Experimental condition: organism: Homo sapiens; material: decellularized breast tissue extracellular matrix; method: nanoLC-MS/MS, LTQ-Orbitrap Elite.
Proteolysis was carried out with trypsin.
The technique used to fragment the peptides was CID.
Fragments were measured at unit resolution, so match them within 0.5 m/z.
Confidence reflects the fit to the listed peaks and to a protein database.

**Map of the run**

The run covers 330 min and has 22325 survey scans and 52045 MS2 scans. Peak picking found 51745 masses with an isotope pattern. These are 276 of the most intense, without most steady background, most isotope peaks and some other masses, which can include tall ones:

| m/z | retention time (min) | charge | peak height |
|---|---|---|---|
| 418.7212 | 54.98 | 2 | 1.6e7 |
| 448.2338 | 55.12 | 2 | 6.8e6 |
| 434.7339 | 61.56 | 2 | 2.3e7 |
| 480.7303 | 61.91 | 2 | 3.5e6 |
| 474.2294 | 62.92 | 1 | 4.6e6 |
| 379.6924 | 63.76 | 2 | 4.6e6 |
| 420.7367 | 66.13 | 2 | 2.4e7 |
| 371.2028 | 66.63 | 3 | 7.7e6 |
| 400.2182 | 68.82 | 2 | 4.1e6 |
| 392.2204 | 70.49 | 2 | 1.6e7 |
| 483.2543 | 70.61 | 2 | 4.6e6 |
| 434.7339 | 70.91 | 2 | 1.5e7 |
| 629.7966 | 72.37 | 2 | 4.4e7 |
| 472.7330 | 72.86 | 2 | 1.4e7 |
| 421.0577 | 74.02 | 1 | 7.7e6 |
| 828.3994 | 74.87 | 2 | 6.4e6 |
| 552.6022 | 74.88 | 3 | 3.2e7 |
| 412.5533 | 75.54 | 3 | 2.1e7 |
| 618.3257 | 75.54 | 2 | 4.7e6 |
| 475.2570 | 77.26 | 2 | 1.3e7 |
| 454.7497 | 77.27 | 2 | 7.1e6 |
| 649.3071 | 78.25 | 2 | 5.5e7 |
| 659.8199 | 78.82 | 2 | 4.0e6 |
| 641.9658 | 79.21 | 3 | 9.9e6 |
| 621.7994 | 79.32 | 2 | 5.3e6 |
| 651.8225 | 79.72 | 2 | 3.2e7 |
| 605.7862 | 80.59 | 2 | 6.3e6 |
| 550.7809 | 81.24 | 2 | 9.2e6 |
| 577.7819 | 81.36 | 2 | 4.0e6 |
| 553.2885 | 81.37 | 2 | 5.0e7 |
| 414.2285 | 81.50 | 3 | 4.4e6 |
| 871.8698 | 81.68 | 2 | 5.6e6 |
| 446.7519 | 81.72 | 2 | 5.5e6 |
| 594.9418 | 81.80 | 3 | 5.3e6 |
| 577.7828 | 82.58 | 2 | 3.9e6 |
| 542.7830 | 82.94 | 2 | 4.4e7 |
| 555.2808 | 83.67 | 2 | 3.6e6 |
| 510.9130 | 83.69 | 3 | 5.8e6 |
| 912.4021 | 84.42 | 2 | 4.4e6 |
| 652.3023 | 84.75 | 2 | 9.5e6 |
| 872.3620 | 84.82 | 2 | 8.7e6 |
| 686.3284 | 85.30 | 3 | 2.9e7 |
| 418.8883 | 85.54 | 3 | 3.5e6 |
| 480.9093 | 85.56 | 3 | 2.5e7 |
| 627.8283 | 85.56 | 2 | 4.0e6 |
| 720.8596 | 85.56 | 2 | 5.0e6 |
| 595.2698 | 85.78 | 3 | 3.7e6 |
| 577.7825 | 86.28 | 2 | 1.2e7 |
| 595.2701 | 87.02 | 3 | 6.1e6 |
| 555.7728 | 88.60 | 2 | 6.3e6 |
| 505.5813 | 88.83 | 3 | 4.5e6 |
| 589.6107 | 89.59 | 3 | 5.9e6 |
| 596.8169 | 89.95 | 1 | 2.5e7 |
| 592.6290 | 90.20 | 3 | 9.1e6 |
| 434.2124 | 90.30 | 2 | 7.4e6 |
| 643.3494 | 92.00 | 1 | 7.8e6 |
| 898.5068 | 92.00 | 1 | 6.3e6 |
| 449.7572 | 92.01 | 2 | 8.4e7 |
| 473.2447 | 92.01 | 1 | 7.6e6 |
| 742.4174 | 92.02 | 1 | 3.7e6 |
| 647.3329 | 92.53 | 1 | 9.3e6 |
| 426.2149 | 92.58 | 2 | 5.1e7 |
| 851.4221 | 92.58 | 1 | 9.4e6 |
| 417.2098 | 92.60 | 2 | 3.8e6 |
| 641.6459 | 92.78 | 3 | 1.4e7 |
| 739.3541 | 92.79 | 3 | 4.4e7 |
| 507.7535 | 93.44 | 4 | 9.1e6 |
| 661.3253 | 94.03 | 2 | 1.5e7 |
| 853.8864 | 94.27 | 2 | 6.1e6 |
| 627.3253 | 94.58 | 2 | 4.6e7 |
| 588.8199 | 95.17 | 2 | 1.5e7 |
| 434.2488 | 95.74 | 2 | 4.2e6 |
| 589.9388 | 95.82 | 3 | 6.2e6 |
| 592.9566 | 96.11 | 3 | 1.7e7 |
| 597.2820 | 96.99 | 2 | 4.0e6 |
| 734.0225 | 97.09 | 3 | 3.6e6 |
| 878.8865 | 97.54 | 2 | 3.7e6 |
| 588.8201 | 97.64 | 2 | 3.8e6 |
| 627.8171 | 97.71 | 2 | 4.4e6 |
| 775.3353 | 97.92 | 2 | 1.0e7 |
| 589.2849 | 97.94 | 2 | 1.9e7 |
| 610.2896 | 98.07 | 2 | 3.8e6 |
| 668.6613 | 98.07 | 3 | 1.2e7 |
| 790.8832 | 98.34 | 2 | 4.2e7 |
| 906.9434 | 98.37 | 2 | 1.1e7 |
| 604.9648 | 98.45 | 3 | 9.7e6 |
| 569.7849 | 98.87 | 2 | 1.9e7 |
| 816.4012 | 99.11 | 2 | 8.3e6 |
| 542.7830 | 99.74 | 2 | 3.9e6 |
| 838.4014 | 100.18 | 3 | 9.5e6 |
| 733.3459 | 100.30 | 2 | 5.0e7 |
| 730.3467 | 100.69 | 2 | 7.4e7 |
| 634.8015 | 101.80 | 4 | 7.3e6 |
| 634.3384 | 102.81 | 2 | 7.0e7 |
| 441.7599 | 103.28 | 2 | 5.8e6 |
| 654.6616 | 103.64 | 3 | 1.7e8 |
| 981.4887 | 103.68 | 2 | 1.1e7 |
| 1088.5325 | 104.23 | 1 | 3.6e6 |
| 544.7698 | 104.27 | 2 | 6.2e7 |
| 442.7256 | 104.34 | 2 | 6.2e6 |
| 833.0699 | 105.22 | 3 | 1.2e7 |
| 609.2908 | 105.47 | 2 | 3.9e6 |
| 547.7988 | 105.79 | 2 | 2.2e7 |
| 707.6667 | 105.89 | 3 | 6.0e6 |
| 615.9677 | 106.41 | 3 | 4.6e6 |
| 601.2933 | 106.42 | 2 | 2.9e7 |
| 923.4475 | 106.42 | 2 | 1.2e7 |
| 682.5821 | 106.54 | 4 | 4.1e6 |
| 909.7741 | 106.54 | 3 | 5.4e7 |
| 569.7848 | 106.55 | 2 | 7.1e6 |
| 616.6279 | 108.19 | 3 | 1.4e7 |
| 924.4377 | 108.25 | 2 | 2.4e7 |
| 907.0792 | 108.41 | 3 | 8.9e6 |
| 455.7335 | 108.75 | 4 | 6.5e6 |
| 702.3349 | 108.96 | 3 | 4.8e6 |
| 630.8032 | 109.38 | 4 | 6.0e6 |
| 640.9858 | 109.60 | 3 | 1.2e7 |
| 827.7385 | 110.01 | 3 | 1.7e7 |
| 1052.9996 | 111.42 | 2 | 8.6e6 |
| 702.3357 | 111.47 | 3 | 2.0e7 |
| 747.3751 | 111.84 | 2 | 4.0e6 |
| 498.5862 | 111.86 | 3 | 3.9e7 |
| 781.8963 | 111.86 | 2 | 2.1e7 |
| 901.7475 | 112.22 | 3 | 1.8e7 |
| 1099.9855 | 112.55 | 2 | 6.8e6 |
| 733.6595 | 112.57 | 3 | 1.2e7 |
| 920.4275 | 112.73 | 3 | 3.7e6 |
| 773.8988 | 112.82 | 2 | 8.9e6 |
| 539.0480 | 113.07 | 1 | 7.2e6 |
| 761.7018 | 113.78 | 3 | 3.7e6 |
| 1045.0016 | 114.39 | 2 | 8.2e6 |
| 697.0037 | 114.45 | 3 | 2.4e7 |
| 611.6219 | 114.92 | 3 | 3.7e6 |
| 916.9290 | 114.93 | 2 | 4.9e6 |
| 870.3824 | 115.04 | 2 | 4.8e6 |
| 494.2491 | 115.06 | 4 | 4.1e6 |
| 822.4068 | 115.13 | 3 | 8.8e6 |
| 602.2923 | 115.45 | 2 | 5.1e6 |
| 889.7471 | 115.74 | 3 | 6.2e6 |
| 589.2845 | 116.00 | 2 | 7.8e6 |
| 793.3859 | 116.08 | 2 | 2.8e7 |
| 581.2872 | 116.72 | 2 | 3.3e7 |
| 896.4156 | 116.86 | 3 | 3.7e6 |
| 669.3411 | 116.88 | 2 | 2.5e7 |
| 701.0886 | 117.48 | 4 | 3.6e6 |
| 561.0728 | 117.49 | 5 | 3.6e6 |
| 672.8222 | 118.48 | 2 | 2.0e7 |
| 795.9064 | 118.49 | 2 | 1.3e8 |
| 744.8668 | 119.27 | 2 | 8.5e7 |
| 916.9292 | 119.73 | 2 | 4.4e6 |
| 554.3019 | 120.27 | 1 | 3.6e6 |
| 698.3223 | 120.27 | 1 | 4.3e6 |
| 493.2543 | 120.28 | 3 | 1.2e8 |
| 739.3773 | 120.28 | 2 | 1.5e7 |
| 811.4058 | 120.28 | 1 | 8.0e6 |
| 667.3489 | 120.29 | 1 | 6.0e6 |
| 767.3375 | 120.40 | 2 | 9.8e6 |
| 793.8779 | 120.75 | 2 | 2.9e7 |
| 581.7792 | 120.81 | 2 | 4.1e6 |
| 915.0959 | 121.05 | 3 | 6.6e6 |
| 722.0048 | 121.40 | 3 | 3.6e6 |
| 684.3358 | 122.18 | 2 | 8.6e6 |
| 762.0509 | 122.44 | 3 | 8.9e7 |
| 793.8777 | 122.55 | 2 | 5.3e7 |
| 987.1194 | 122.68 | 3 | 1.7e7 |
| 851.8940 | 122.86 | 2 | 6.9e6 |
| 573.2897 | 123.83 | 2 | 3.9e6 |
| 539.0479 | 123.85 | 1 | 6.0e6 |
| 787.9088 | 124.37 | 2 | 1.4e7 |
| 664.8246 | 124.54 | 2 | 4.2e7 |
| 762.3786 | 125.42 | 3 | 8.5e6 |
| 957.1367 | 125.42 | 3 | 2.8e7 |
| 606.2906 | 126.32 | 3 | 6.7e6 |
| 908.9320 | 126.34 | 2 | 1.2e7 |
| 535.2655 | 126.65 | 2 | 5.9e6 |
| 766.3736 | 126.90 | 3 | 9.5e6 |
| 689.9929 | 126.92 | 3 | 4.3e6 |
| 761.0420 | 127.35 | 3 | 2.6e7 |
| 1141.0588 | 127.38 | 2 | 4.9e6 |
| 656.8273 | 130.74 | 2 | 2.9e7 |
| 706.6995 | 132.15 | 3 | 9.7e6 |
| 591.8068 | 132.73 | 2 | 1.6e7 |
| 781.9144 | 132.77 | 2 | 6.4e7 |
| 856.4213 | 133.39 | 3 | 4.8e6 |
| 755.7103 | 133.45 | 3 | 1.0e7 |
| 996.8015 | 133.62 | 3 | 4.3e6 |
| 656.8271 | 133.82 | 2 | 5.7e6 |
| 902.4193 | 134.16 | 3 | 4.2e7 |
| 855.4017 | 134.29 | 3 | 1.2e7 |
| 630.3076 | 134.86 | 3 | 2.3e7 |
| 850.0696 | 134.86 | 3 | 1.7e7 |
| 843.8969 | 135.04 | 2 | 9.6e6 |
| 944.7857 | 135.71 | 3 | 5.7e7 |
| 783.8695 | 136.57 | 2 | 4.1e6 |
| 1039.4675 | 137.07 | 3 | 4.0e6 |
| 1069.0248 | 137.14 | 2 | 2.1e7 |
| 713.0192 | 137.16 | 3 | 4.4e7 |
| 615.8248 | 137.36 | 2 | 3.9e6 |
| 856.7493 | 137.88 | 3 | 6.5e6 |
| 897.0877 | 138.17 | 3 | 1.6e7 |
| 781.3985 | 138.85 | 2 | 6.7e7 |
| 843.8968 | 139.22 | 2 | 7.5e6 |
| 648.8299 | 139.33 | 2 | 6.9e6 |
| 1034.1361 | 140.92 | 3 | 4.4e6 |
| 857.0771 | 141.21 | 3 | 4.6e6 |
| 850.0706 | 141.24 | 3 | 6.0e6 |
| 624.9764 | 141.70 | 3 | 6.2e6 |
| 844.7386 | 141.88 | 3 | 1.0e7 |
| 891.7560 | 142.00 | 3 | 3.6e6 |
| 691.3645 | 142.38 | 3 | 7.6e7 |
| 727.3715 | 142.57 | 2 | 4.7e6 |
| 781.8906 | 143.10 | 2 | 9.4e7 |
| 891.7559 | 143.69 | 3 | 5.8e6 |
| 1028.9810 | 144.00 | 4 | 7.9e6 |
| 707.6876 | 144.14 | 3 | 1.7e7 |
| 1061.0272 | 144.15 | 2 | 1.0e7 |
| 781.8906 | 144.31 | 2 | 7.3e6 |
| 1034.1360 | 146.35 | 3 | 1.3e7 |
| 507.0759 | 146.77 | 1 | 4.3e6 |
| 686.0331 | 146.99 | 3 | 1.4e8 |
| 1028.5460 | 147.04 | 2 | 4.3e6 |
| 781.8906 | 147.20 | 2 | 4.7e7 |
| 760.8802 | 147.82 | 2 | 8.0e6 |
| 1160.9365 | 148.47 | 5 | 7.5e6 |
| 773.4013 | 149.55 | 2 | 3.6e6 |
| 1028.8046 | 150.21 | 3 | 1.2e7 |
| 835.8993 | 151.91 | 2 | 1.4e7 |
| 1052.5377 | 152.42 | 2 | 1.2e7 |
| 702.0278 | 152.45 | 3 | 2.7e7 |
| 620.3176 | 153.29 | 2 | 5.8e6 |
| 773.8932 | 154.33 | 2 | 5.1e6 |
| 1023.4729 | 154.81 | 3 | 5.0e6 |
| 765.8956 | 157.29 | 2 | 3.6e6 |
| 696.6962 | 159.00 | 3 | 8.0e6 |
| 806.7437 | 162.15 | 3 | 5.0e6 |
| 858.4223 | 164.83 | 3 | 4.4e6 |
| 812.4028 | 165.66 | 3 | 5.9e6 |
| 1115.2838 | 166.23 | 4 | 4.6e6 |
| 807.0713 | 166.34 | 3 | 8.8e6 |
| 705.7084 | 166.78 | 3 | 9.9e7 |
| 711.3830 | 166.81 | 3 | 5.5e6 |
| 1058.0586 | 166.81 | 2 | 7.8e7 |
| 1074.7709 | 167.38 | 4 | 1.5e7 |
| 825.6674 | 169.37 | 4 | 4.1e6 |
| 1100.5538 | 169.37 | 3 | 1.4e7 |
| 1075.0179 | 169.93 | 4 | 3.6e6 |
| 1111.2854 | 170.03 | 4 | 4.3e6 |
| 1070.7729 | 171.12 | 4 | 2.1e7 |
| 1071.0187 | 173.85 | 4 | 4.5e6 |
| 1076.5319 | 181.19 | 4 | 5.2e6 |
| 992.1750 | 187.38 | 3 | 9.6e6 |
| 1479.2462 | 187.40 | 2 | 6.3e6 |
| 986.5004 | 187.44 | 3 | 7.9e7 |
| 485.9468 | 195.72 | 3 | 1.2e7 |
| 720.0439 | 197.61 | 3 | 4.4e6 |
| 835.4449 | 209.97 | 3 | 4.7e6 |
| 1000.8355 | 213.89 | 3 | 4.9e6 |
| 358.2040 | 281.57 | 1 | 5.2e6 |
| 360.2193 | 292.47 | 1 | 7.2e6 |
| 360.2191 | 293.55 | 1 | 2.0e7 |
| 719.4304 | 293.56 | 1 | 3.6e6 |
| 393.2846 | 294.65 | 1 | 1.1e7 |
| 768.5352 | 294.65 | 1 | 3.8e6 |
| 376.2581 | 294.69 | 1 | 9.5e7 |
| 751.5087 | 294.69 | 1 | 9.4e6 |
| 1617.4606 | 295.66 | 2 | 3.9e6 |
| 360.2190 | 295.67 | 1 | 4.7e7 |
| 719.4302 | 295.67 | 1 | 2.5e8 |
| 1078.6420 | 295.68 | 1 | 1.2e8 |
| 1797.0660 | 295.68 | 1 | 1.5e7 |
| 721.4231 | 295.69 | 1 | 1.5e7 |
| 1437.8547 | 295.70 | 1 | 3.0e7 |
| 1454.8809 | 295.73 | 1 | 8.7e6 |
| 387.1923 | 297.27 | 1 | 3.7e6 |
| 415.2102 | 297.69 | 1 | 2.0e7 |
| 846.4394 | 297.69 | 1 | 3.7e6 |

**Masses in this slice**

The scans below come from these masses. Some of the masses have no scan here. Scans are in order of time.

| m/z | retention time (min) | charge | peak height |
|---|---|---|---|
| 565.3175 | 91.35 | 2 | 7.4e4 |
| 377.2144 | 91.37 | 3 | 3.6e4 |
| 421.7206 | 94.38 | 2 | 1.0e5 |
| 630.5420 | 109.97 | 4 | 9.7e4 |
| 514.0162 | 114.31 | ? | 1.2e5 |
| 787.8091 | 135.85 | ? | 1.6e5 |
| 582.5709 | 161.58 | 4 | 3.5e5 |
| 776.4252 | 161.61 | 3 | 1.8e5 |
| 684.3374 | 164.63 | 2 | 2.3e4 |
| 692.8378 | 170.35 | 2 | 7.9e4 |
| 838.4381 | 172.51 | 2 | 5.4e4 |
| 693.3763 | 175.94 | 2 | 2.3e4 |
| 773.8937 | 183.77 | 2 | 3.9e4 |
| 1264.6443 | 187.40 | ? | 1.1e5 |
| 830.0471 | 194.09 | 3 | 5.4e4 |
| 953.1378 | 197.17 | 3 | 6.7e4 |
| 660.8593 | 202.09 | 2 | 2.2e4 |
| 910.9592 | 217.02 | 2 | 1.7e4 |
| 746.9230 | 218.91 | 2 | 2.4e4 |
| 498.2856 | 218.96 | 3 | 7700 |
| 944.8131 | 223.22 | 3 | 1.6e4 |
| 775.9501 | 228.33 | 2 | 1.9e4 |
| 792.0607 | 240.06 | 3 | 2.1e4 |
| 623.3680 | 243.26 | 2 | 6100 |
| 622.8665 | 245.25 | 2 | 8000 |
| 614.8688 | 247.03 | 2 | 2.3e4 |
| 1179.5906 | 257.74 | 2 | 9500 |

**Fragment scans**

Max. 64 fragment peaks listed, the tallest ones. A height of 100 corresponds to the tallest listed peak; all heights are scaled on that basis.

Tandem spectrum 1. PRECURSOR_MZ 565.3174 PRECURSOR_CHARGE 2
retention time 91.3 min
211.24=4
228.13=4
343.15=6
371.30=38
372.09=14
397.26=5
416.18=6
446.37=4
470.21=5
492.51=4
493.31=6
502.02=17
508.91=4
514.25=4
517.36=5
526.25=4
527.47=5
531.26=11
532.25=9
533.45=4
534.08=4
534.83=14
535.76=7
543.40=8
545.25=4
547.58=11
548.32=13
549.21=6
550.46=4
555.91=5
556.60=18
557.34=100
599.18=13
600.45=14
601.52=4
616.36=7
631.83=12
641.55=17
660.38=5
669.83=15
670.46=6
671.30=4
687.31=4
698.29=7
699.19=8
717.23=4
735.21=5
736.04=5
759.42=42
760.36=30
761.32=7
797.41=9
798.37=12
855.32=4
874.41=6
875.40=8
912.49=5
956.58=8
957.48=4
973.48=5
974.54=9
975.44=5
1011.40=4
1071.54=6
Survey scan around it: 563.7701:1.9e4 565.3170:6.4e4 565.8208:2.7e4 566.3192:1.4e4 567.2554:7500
Shortlist: {"RVDVEVVGTR": "firm, 99%"}
Fragment annotation: a2 228.13, a3 343.15, b3 371.30, b4 470.21, y5-17 514.25, y5 531.26, prec-18(2+) 556.60, b5 599.18, y6 660.38, b6 698.29, y7 759.42, b7 797.41, y8 874.41, y9 973.48

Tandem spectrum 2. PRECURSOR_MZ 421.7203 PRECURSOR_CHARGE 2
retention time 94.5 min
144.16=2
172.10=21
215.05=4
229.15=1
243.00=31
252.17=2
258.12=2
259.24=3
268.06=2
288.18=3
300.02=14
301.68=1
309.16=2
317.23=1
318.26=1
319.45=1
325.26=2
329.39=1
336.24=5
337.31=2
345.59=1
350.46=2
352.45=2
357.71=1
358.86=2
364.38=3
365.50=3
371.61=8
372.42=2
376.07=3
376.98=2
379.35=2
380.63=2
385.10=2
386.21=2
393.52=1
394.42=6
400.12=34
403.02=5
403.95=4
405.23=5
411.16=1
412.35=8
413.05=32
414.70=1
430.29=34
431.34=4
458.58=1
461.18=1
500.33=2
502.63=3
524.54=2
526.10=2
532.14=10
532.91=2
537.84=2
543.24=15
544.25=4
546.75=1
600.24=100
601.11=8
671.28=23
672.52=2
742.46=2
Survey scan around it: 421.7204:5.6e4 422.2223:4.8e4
Shortlist: {"EPADAAIR": "speculative, 30%"}
Fragment annotation: y2 288.18, y4 430.29, y4+i 431.34

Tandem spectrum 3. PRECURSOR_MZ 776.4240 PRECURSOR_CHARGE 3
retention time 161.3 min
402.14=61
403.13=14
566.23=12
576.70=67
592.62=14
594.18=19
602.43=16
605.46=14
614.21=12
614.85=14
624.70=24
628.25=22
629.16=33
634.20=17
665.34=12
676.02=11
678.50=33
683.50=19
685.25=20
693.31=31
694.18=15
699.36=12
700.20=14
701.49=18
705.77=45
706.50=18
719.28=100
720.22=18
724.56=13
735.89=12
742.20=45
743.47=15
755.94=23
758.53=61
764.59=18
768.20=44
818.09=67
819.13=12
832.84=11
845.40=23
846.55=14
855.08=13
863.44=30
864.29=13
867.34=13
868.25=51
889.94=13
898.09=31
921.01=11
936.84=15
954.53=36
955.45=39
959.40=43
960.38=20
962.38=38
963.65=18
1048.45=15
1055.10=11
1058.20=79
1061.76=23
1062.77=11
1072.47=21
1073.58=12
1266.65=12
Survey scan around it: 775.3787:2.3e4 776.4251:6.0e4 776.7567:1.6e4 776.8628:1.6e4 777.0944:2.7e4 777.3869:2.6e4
Shortlist: {"LVDEHVVAVVGHLNSGVSIPASK": "firm, 99%"}
Fragment annotation: y4 402.14, y4+i 403.13, a5 566.23, b5 594.18, y6 602.43, y12(2+) 605.46, b12(2+) 628.25, y13(2+) 634.20, a6 665.34, b13-18(2+) 676.02, y14(2+) 683.50, b13(2+) 685.25, b6 693.31, b6+i 694.18, y7 701.49, y21(3+) 705.77, b14(2+) 742.20, y8 758.53, y16(2+) 768.20, y17(2+) 818.09, y9 845.40, y9+i 846.55, b8 or b17(2+) 863.44, y18(2+) 867.34, b18-18(2+) 898.09, b19-18(2+) 954.53, y10 959.40, y10+i 960.38, b9 962.38, b19(2+) 963.65, y21(2+) 1058.20, y11 1072.47, y11+i 1073.58, y13 1266.65

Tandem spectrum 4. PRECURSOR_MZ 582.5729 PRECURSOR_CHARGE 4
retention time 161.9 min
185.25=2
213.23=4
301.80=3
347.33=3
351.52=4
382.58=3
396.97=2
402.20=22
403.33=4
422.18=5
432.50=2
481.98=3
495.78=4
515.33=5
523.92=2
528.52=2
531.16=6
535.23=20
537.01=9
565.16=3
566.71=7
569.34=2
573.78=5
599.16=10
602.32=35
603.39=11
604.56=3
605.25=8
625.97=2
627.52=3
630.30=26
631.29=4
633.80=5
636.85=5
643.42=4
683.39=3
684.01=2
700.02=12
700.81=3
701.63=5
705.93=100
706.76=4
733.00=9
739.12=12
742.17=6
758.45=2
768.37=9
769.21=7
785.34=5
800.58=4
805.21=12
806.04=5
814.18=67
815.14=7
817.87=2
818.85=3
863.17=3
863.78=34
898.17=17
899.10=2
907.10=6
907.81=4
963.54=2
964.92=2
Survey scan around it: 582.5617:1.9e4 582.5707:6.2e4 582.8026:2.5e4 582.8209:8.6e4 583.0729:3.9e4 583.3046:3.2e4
Same neutral mass as scan 3, at another charge. Shared peaks include that scan's b19(2+), y4, y6, y8, y13(2+), y16(2+) and y21(3+).
Shortlist: {"LVDEHVVAVVGHLNSGVSIPASK": "firm, 99%"}
Fragment annotation: b2 213.23, y4 402.20, y4+i 403.33, y5 515.33, y11(2+) 537.01, y6 602.32, y6+i 603.39, y13(2+) 633.80, y21-18(3+) or y21-17(3+) 700.02, y21(3+) 705.93, y15(2+) or b14-18(2+) 733.00, y22(3+) 739.12, y8 758.45, y16(2+) 768.37, b16(2+) 814.18, b17(2+) 863.78, b18-18(2+) 898.17, b18(2+) 907.10, b19(2+) 963.54

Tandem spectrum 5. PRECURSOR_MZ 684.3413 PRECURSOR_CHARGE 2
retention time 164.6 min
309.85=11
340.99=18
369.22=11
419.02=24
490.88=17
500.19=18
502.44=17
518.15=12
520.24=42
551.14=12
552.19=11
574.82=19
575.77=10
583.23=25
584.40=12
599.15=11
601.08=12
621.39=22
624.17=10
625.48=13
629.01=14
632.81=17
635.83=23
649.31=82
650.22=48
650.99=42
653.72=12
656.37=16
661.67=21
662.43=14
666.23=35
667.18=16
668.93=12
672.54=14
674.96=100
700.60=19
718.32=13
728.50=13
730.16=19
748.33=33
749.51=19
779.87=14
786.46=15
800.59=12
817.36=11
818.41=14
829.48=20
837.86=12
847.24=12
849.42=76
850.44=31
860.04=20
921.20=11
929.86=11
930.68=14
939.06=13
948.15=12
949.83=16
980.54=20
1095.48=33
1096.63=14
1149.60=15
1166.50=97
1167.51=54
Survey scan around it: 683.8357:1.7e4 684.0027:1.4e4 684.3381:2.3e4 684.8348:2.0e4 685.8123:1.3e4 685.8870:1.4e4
Shortlist: {"TVADMTVETMLR via the M+1 peak": "firm, 99%"}
Fragment annotation: b4-18 369.22, y8(2+) 490.88, b5-18 500.19, b5 518.15, y4 520.24, y5 649.31, prec-18(2+) 674.96, b7 718.32, y6 748.33, y6+i 749.51, y7 849.42, y7+i 850.44, y8 980.54, y9 1095.48, y9+i 1096.63, y10 1166.50, y10+i 1167.51

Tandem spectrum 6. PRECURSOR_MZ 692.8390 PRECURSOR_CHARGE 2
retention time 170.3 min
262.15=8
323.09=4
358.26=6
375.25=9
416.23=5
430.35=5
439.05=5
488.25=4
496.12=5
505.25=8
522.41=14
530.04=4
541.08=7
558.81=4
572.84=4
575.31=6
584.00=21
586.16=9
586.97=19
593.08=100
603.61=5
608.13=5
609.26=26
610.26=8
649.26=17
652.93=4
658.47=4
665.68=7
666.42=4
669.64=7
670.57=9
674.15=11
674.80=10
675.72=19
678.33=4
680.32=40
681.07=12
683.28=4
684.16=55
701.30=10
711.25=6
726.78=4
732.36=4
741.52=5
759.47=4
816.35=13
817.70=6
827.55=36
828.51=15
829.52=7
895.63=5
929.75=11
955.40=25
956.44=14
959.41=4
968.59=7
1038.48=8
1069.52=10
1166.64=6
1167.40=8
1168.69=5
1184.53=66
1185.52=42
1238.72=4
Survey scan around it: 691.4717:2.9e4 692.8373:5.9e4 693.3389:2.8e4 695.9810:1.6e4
Shortlist: no confident match

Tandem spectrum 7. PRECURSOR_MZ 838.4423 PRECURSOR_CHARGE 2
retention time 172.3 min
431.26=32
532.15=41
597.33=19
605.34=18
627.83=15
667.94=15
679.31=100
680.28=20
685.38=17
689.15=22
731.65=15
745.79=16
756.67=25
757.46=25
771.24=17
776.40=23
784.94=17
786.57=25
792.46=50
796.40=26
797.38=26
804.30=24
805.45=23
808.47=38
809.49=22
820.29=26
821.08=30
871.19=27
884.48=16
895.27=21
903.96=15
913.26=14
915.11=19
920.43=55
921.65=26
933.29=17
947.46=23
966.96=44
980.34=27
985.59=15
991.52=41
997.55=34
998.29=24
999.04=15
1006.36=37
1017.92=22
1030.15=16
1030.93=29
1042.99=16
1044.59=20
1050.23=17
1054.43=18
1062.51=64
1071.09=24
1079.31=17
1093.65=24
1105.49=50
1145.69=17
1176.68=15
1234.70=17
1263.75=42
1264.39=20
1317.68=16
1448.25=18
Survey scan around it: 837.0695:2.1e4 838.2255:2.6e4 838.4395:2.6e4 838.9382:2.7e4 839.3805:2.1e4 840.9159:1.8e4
Shortlist: {"ADLLSANAQIFTAQGR": "firm, 99%"}
Fragment annotation: y4 431.26, y5 532.15, y6 679.31, y6+i 680.28, b7 685.38, y13(2+) 689.15, y7 792.46, b9 884.48, y8 920.43, y9 991.52, b10 997.55, y10 1105.49, y11 1176.68, y12 1263.75

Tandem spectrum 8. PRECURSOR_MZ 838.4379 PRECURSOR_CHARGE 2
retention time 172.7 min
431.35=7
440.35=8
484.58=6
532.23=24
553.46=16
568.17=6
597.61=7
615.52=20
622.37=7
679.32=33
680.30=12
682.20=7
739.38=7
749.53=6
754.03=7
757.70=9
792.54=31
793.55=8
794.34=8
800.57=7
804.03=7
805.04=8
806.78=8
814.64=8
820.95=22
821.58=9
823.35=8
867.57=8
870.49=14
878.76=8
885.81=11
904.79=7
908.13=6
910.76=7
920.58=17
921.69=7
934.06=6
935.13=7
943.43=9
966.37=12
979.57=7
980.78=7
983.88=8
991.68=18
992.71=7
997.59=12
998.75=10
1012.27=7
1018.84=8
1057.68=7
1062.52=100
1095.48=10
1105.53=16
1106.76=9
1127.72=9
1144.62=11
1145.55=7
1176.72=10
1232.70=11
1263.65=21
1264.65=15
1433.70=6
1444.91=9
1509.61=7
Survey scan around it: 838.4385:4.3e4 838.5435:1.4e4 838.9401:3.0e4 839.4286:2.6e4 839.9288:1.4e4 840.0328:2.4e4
Same precursor as scan 7 and at about the same time. Recurring here: scan 7's y5, y6, y7, y8, y9, y10, y11 and y12.
Shortlist: {"ADLLSANAQIFTAQGR": "firm, 99%"}
Fragment annotation: y4 431.35, y5 532.23, b6-18 or y10(2+) 553.46, y6 679.32, y6+i 680.30, b8-17 739.38, y7 792.54, y7+i 793.55, b9-17 867.57, y8 920.58, y8+i 921.69, b10-18 979.57, y9 991.68, y9+i 992.71, b10 997.59, y10 1105.53, b11-17 1127.72, b11 1144.62, b11+i 1145.55, y11 1176.72, y12 1263.65, y12+i 1264.65, b14 1444.91

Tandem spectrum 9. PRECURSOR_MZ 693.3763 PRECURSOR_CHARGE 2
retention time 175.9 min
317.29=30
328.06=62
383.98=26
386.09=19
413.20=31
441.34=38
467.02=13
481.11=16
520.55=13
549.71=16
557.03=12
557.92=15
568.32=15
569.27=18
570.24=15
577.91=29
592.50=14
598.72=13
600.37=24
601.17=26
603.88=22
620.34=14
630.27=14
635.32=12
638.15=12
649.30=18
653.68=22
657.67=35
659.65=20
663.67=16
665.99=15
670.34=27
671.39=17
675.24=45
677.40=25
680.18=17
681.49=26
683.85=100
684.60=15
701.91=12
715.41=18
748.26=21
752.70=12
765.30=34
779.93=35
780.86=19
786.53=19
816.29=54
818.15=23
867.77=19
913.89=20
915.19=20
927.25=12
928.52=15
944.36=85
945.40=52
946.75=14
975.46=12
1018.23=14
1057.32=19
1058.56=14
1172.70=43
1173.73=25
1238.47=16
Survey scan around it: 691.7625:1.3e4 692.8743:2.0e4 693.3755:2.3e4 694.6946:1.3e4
Shortlist: {"VLDIQTDPWGIK via the M+1 peak": "firm, 99%"}
Fragment annotation: y3 317.29, b3 328.06, a4 413.20, b4 441.34, b5 569.27, y5 600.37, b6 670.34, prec-18(2+) 683.85, y6 715.41, y7 816.29, y8 944.36, y8+i 945.40, y10 1172.70, y10+i 1173.73, b11 1238.47

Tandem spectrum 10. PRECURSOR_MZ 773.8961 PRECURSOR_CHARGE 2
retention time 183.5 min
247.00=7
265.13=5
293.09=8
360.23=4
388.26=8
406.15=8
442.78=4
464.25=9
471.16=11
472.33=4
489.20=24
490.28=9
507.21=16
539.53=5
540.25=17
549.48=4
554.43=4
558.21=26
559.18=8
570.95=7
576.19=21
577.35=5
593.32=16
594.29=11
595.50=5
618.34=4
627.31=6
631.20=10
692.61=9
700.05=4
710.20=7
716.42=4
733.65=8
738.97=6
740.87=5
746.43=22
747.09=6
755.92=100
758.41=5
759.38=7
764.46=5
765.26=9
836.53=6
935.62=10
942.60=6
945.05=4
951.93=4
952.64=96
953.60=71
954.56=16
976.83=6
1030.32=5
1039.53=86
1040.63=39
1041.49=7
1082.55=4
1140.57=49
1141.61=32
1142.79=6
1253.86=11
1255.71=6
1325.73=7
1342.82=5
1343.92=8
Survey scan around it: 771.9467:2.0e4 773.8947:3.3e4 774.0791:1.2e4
Shortlist: {"EYLTSPYVEFIGK via the M+1 peak": "firm, 99%"}
Fragment annotation: a2 265.13, b2 293.09, b3-18 388.26, b3 406.15, y4 464.25, b4-18 489.20, b4-18+i 490.28, b4 507.21, y10(2+) 570.95, b5-18 576.19, b5-18+i 577.35, y5 593.32, b5 594.29, y11(2+) 627.31, prec-18(2+) 764.46, y8 952.64, y8+i 953.60, y9 1039.53, y9+i 1040.63, b9 1082.55, y10 1140.57, y10+i 1141.61, y11 1253.86

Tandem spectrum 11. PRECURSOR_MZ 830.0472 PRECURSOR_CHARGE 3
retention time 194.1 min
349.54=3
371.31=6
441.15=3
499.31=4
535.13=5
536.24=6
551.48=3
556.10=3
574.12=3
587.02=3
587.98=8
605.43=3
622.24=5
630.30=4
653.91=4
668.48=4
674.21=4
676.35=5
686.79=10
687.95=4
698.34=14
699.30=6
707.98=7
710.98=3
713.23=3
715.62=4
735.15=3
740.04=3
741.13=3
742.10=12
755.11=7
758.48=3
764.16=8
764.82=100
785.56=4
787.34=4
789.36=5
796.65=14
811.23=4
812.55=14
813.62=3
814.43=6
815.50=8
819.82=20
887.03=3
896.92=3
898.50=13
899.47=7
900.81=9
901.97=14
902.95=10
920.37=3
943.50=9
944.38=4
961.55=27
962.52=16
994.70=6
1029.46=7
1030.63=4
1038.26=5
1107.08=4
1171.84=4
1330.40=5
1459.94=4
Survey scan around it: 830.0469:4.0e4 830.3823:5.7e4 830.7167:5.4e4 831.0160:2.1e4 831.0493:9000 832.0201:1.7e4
Shortlist: {"VEGGETLFQPSGEQMSIYDAAMK": "good, 90%"}
Fragment annotation: y6 698.34, y6+i 699.30, y14(2+) 764.82, b8-18 815.50, y15-17(2+) or y15-18(2+) 819.82, y8 898.50, y8+i 899.47, y16(2+) 901.97, b9-18 943.50, b9-18+i 944.38, b9 961.55, b9+i 962.52, y9 1029.46, y9+i 1030.63

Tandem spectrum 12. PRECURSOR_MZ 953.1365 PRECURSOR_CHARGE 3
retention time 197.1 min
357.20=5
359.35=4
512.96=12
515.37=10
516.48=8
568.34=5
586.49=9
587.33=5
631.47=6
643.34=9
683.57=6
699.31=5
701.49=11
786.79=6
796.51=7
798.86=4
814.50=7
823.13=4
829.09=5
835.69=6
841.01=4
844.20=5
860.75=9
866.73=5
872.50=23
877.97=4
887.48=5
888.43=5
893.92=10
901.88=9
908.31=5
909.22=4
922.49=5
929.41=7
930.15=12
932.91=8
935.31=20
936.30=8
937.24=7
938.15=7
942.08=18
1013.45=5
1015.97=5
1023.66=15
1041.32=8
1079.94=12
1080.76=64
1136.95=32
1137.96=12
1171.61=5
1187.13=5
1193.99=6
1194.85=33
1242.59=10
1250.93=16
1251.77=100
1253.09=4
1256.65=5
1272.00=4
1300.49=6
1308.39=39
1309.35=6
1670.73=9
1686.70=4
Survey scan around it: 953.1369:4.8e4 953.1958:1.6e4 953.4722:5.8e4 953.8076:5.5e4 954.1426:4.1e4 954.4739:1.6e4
Shortlist: {"GWINDINETQNTSVNFPIIADPDRK": "firm, 99%"}
Fragment annotation: b3 357.20, y9(2+) 512.96, y4 515.37, b5-18 568.34, y11(2+) or b11(2+) 643.34, y6-18 683.57, b6 699.31, y6 701.49, y7 814.50, y23(3+) 872.50, y19(2+) 1079.94, y20(2+) 1136.95, y22-18(2+) or y22-17(2+) 1242.59, y22(2+) 1250.93

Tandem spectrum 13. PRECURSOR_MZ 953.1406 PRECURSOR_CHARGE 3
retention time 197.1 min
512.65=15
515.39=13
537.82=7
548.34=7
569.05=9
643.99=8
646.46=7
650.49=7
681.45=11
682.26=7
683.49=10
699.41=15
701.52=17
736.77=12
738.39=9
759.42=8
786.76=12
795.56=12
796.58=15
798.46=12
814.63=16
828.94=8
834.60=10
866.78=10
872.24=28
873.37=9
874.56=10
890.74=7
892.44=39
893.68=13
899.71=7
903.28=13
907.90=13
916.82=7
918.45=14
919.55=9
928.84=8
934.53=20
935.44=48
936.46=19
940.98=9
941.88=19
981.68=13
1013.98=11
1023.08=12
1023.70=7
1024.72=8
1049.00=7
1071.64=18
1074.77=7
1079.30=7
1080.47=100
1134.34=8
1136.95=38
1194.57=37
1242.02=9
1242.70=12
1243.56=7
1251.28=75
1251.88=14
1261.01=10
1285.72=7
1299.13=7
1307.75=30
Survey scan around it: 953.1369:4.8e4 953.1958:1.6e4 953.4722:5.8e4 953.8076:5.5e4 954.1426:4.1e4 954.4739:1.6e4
The same precursor as scan 12 and at about the same time. Shared peaks include scan 12's b6, y4, y6, y7, y20(2+) and y22(2+).
Shortlist: {"GWINDINETQNTSVNFPIIADPDRK": "firm, 99%"}
Fragment annotation: y4 515.39, b6-18 681.45, y6-18 683.49, b6 699.41, y6 701.52, y13(2+) 736.77, b7-18 795.56, y7 814.63, y24(3+) 934.53, y9 1024.72, b19(2+) 1079.30, y19(2+) 1080.47, y20(2+) 1136.95, y21(2+) 1194.57, y22(2+) 1251.28, y23(2+) 1307.75

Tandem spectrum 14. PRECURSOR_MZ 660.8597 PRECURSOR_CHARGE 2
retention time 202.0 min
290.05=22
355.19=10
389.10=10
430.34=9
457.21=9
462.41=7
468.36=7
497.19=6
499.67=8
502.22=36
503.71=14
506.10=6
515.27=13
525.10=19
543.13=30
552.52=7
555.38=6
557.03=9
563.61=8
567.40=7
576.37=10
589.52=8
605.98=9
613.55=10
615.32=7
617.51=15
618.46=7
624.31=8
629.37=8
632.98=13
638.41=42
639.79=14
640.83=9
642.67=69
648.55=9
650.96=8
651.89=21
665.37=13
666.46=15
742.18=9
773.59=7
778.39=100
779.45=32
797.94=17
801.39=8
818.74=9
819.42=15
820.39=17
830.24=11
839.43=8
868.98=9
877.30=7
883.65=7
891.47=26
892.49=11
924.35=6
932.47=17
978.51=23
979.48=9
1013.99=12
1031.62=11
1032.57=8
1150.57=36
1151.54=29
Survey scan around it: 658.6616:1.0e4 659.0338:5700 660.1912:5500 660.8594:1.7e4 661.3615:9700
Shortlist: {"GIGDSLIYLVDR": "firm, 99%"}
Fragment annotation: y2 290.05, y3 389.10, y4 502.22, a6 515.27, b6 543.13, prec-18(2+) 651.89, y5 665.37, y6 778.39, y6+i 779.45, b8-18 801.39, b8 819.42, y7 891.47, y7+i 892.49, b9 932.47, y8 978.51, y8+i 979.48, b10 1031.62, b10+i 1032.57, y10 1150.57, y10+i 1151.54

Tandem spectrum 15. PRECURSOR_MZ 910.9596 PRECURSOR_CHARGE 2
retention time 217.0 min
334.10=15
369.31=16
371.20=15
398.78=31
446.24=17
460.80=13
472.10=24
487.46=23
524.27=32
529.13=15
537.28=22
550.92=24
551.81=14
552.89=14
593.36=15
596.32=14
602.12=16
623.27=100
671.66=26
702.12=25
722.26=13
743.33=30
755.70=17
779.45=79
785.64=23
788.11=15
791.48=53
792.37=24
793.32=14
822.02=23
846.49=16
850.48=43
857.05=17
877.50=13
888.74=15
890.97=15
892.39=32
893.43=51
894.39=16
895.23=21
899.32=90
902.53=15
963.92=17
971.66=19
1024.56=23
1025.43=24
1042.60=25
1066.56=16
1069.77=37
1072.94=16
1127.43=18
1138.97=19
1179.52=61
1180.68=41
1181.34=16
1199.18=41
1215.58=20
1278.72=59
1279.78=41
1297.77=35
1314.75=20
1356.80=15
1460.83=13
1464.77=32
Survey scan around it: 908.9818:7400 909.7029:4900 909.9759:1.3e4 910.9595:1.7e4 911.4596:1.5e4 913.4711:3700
Shortlist: {"ENIWVTDLAGVVYEGR": "firm, 99%"}
Fragment annotation: y4 524.27, y5 623.27, y6 722.26, b6 743.33, y7 779.45, y15(2+) 846.49, y8 850.48, b9-18 1024.56, b9-17 1025.43, b9 1042.60, y11 1179.52, y11+i 1180.68, y12 1278.72, y12+i 1279.78, b12 1297.77, b13 1460.83, y13 1464.77

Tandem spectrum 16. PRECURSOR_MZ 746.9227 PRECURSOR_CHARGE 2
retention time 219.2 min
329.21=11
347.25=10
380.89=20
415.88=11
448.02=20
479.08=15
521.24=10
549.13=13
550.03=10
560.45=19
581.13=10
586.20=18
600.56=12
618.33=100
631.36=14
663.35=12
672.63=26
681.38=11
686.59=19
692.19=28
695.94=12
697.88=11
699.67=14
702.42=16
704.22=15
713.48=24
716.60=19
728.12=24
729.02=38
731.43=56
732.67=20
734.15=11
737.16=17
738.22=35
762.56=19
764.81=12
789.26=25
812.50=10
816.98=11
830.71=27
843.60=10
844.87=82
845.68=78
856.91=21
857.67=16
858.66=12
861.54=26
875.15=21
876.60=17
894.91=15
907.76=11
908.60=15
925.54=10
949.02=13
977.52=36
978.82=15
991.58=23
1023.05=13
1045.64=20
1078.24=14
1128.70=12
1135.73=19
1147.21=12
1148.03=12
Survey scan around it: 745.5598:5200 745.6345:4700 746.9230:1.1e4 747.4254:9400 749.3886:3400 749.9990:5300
Shortlist: {"LLMSAFVLGLTEAK": "firm, 99%"}
Fragment annotation: y3-18 329.21, y3 347.25, y8(2+) 415.88, y6 618.33, b6 663.35, y7 731.43, prec-18(2+) 738.22, b7 762.56, y8-18 812.50, y9 977.52, b10 1045.64, b11-18 1128.70, y11 1135.73

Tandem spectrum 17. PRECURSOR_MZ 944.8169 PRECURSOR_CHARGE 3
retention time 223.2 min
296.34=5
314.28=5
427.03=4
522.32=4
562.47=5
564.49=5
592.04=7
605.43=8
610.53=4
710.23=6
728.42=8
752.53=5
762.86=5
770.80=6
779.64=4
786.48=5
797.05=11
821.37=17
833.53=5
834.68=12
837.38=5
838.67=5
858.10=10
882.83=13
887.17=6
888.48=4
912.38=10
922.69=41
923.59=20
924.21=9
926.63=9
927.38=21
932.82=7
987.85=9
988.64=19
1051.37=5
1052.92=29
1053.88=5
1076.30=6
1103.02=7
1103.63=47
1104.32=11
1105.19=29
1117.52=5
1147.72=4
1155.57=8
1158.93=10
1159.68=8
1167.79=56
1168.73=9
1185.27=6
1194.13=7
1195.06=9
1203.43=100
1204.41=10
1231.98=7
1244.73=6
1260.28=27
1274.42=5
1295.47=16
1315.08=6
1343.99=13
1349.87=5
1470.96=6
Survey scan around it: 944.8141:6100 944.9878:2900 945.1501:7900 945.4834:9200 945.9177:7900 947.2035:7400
Shortlist: {"EIAIAETEMPGLMAIRDEFAASQPLK via the M+1 peak": "good, 85%"}
Fragment annotation: b3 314.28, b7 728.42, b17-18(2+) 912.38, y17(2+) 922.69, y18(2+) 987.85, y19(2+) 1052.92, y20(2+) 1103.02, y21(2+) 1167.79, y22-18(2+) 1194.13, y22(2+) 1203.43, y11-17 1244.73, y24(2+) 1295.47

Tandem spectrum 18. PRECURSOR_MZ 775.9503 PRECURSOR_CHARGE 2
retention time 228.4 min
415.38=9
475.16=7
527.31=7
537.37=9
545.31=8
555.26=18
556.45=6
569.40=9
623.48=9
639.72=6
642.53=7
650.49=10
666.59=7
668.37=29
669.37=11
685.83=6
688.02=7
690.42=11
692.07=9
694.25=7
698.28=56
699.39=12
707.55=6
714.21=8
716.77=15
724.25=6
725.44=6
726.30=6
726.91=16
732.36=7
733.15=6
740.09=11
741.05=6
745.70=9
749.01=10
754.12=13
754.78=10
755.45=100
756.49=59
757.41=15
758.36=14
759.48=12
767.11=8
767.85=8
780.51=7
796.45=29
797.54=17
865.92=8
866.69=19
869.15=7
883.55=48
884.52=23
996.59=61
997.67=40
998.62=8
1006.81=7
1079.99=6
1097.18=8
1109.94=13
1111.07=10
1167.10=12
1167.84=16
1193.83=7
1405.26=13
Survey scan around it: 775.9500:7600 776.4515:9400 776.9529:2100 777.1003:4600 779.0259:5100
Shortlist: {"VGPMGLLQPIADVLK": "firm, 99%"}
Fragment annotation: b6-18 537.37, y5 545.31, b6 555.26, b6+i 556.45, b7 668.37, b7+i 669.37, y13(2+) 698.28, y14(2+) 726.91, y7 755.45, y7+i 756.49, prec-18(2+) 767.11, b8 796.45, b8+i 797.54, y8 883.55, y8+i 884.52, y9 996.59, y9+i 997.67

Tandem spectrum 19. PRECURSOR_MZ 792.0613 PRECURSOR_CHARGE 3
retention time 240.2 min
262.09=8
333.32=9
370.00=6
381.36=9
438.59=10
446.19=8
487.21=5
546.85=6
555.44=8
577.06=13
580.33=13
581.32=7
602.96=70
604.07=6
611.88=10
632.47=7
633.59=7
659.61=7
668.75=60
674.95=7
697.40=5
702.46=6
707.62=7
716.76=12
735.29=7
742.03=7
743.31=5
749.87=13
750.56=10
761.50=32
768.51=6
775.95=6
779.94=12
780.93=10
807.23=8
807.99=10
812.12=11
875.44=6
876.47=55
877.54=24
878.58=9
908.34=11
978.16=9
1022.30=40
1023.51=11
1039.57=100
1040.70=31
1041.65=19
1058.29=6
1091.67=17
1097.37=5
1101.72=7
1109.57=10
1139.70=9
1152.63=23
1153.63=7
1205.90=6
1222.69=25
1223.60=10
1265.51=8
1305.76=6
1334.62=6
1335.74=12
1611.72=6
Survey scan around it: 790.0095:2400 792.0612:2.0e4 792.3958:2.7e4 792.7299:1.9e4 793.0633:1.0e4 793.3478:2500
Shortlist: {"QQNLLYDFSLIYDPM(+15.99)AIASR": "firm, 98%"}
Fragment annotation: y2 262.09, y3 333.32, y7(2+) 381.36, y4 446.19, b9(2+) 555.44, y10(2+) 577.06, b5-17 580.33, b10-18(2+) 602.96, b10(2+) 611.88, y11(2+) 633.59, b11-18(2+) 659.61, b11(2+) 668.75, b12(2+) 749.87, y13(2+) 750.56, y7 761.50, b7 875.44, y8 876.47, y8+i 877.54, y9 1039.57, y9+i 1040.70, b19-18(2+) or b9-18 1091.67, b9 1109.57, y10 1152.63, y10+i 1153.63, b10 1222.69, b10+i 1223.60, b11 1335.74

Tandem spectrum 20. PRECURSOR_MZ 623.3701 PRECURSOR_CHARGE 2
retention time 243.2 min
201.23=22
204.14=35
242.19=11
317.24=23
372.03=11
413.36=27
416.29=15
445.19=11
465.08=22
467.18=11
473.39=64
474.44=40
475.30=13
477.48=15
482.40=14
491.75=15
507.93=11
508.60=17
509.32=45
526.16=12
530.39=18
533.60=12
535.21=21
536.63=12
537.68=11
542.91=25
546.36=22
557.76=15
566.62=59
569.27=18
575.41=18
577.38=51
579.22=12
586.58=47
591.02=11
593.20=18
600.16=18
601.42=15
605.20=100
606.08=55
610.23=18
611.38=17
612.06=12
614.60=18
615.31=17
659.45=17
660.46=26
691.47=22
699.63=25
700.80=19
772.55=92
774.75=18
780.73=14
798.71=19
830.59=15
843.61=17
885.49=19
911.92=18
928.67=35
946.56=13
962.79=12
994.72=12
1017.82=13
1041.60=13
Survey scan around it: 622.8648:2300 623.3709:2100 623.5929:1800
Shortlist: {"DLAM(+15.99)VLLGVIGK via the M+1 peak": "firm, 99%"}
Fragment annotation: a2 201.23, y2 204.14, y3 317.24, y4 416.29, y5 473.39, b5 546.36, y6 586.58, b6 659.45, y7 699.63, b7 772.55, y8 798.71, b9 928.67

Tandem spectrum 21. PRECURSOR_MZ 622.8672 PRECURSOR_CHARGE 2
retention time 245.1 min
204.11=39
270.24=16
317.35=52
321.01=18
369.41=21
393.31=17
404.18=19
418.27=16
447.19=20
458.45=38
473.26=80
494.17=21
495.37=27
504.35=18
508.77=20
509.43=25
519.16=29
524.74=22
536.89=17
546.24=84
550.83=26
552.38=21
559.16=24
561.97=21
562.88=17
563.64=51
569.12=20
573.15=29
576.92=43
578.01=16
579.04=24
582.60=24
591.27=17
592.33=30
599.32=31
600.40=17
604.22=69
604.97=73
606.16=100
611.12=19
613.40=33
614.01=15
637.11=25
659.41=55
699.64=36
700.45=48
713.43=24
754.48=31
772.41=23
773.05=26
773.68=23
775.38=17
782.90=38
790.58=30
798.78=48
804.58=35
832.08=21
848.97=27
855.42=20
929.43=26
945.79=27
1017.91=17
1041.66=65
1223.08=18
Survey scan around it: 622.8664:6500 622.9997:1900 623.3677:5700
Shortlist: {"DLAM(+15.99)VLLGVIGK": "firm, 99%"}
Fragment annotation: y2 204.11, y3 317.35, b4 447.19, y5 473.26, y10(2+) 508.77, b5 546.24, prec-18(2+) 613.40, b6 659.41, y7 699.64, b7-18 754.48, b7 772.41, y8 798.78, y9 945.79, b10 1041.66

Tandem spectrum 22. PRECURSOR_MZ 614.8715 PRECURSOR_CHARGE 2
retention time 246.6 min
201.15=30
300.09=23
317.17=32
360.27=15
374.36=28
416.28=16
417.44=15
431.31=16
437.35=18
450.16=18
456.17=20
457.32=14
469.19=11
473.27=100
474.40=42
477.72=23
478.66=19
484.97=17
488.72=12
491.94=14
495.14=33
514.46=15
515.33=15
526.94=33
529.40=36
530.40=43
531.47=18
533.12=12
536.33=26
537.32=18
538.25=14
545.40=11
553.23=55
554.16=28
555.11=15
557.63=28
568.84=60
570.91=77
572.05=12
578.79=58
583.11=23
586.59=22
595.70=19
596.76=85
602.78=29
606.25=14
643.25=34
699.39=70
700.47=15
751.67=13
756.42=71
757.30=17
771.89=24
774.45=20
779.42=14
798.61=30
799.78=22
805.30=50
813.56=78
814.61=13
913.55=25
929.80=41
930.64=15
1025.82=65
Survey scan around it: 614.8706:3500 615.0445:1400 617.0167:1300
Relative to scan 21, the neutral mass is about 15.99 Da lighter. Shared peaks include scan 21's y3, y5, y7 and y8. Shifted by that mass: scan 21's b4 to 431.31, b5 to 530.40, b6 to 643.25, b7 to 756.42, b10 to 1025.82.
Shortlist: {"DLAMVLLGVIGK": "good, 90%"}
Fragment annotation: a2 201.15, b3 300.09, y3 317.17, y4 416.28, b4 431.31, y5 473.27, y5+i 474.40, b5 530.40, b5+i 531.47, y11(2+) 557.63, y6 586.59, b6 643.25, y7 699.39, y7+i 700.47, b7 756.42, b7+i 757.30, y8 798.61, b8 813.56, b8+i 814.61, y9 929.80, y9+i 930.64, b10 1025.82

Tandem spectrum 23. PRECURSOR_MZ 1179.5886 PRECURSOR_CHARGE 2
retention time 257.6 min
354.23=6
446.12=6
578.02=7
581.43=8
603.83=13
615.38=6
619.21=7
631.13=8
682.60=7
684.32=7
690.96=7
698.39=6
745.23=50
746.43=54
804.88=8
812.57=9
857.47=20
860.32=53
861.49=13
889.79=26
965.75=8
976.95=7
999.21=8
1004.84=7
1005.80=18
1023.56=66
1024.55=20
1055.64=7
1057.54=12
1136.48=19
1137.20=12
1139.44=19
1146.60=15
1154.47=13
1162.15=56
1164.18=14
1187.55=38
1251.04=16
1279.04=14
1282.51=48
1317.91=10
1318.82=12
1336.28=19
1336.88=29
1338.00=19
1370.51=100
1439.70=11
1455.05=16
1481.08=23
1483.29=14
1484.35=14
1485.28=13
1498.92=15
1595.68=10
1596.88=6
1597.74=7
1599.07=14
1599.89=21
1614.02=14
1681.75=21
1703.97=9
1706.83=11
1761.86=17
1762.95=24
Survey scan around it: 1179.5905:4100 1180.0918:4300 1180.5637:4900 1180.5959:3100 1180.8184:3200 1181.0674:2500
Relative to scan 19, the neutral mass is about 16.00 Da lighter. The peaks in common include scan 19's y4. Shifted by that mass: that scan's y7 to 745.23, y8 to 860.32, y9 to 1023.56, y10 to 1136.48.
Shortlist: {"QQNLLYDFSLIYDPMAIASR": "good, 90%"}
Fragment annotation: b3-17 354.23, y4 446.12, y6-17 631.13, y7 745.23, b7-18 857.47, y8 860.32, y8+i 861.49, y9 1023.56, y9+i 1024.55, y10 1136.48, y12 1336.88, y12+i 1338.00, b12 1498.92, b13-18 1595.68, b13-18+i 1596.88, y15 1761.86

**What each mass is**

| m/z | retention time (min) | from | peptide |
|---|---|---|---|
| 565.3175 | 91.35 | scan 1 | RVDVEVVGTR |
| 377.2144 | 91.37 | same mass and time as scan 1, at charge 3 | RVDVEVVGTR |
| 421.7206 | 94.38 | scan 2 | EPADAAIR (only a guess) |
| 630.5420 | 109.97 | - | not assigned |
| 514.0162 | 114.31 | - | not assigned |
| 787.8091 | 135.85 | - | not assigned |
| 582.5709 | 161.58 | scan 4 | LVDEHVVAVVGHLNSGVSIPASK |
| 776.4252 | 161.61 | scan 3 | LVDEHVVAVVGHLNSGVSIPASK |
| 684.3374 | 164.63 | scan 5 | TVADMTVETMLR via the M+1 peak |
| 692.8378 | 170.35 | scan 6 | not assigned |
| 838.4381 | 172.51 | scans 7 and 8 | ADLLSANAQIFTAQGR |
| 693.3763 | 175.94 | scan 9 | VLDIQTDPWGIK via the M+1 peak |
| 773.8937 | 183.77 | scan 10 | EYLTSPYVEFIGK via the M+1 peak |
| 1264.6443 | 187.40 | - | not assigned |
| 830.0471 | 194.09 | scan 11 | VEGGETLFQPSGEQMSIYDAAMK |
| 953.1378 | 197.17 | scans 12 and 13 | GWINDINETQNTSVNFPIIADPDRK |
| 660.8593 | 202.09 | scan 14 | GIGDSLIYLVDR |
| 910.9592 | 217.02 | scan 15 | ENIWVTDLAGVVYEGR |
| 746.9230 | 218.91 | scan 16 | LLMSAFVLGLTEAK |
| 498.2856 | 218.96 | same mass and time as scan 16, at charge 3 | LLMSAFVLGLTEAK |
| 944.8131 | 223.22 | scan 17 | EIAIAETEMPGLMAIRDEFAASQPLK via the M+1 peak |
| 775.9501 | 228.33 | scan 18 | VGPMGLLQPIADVLK |
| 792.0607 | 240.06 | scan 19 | QQNLLYDFSLIYDPM(+15.99)AIASR |
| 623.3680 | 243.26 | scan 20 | DLAM(+15.99)VLLGVIGK via the M+1 peak |
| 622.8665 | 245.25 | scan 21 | DLAM(+15.99)VLLGVIGK |
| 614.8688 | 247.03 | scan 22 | DLAMVLLGVIGK |
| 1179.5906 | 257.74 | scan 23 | QQNLLYDFSLIYDPMAIASR |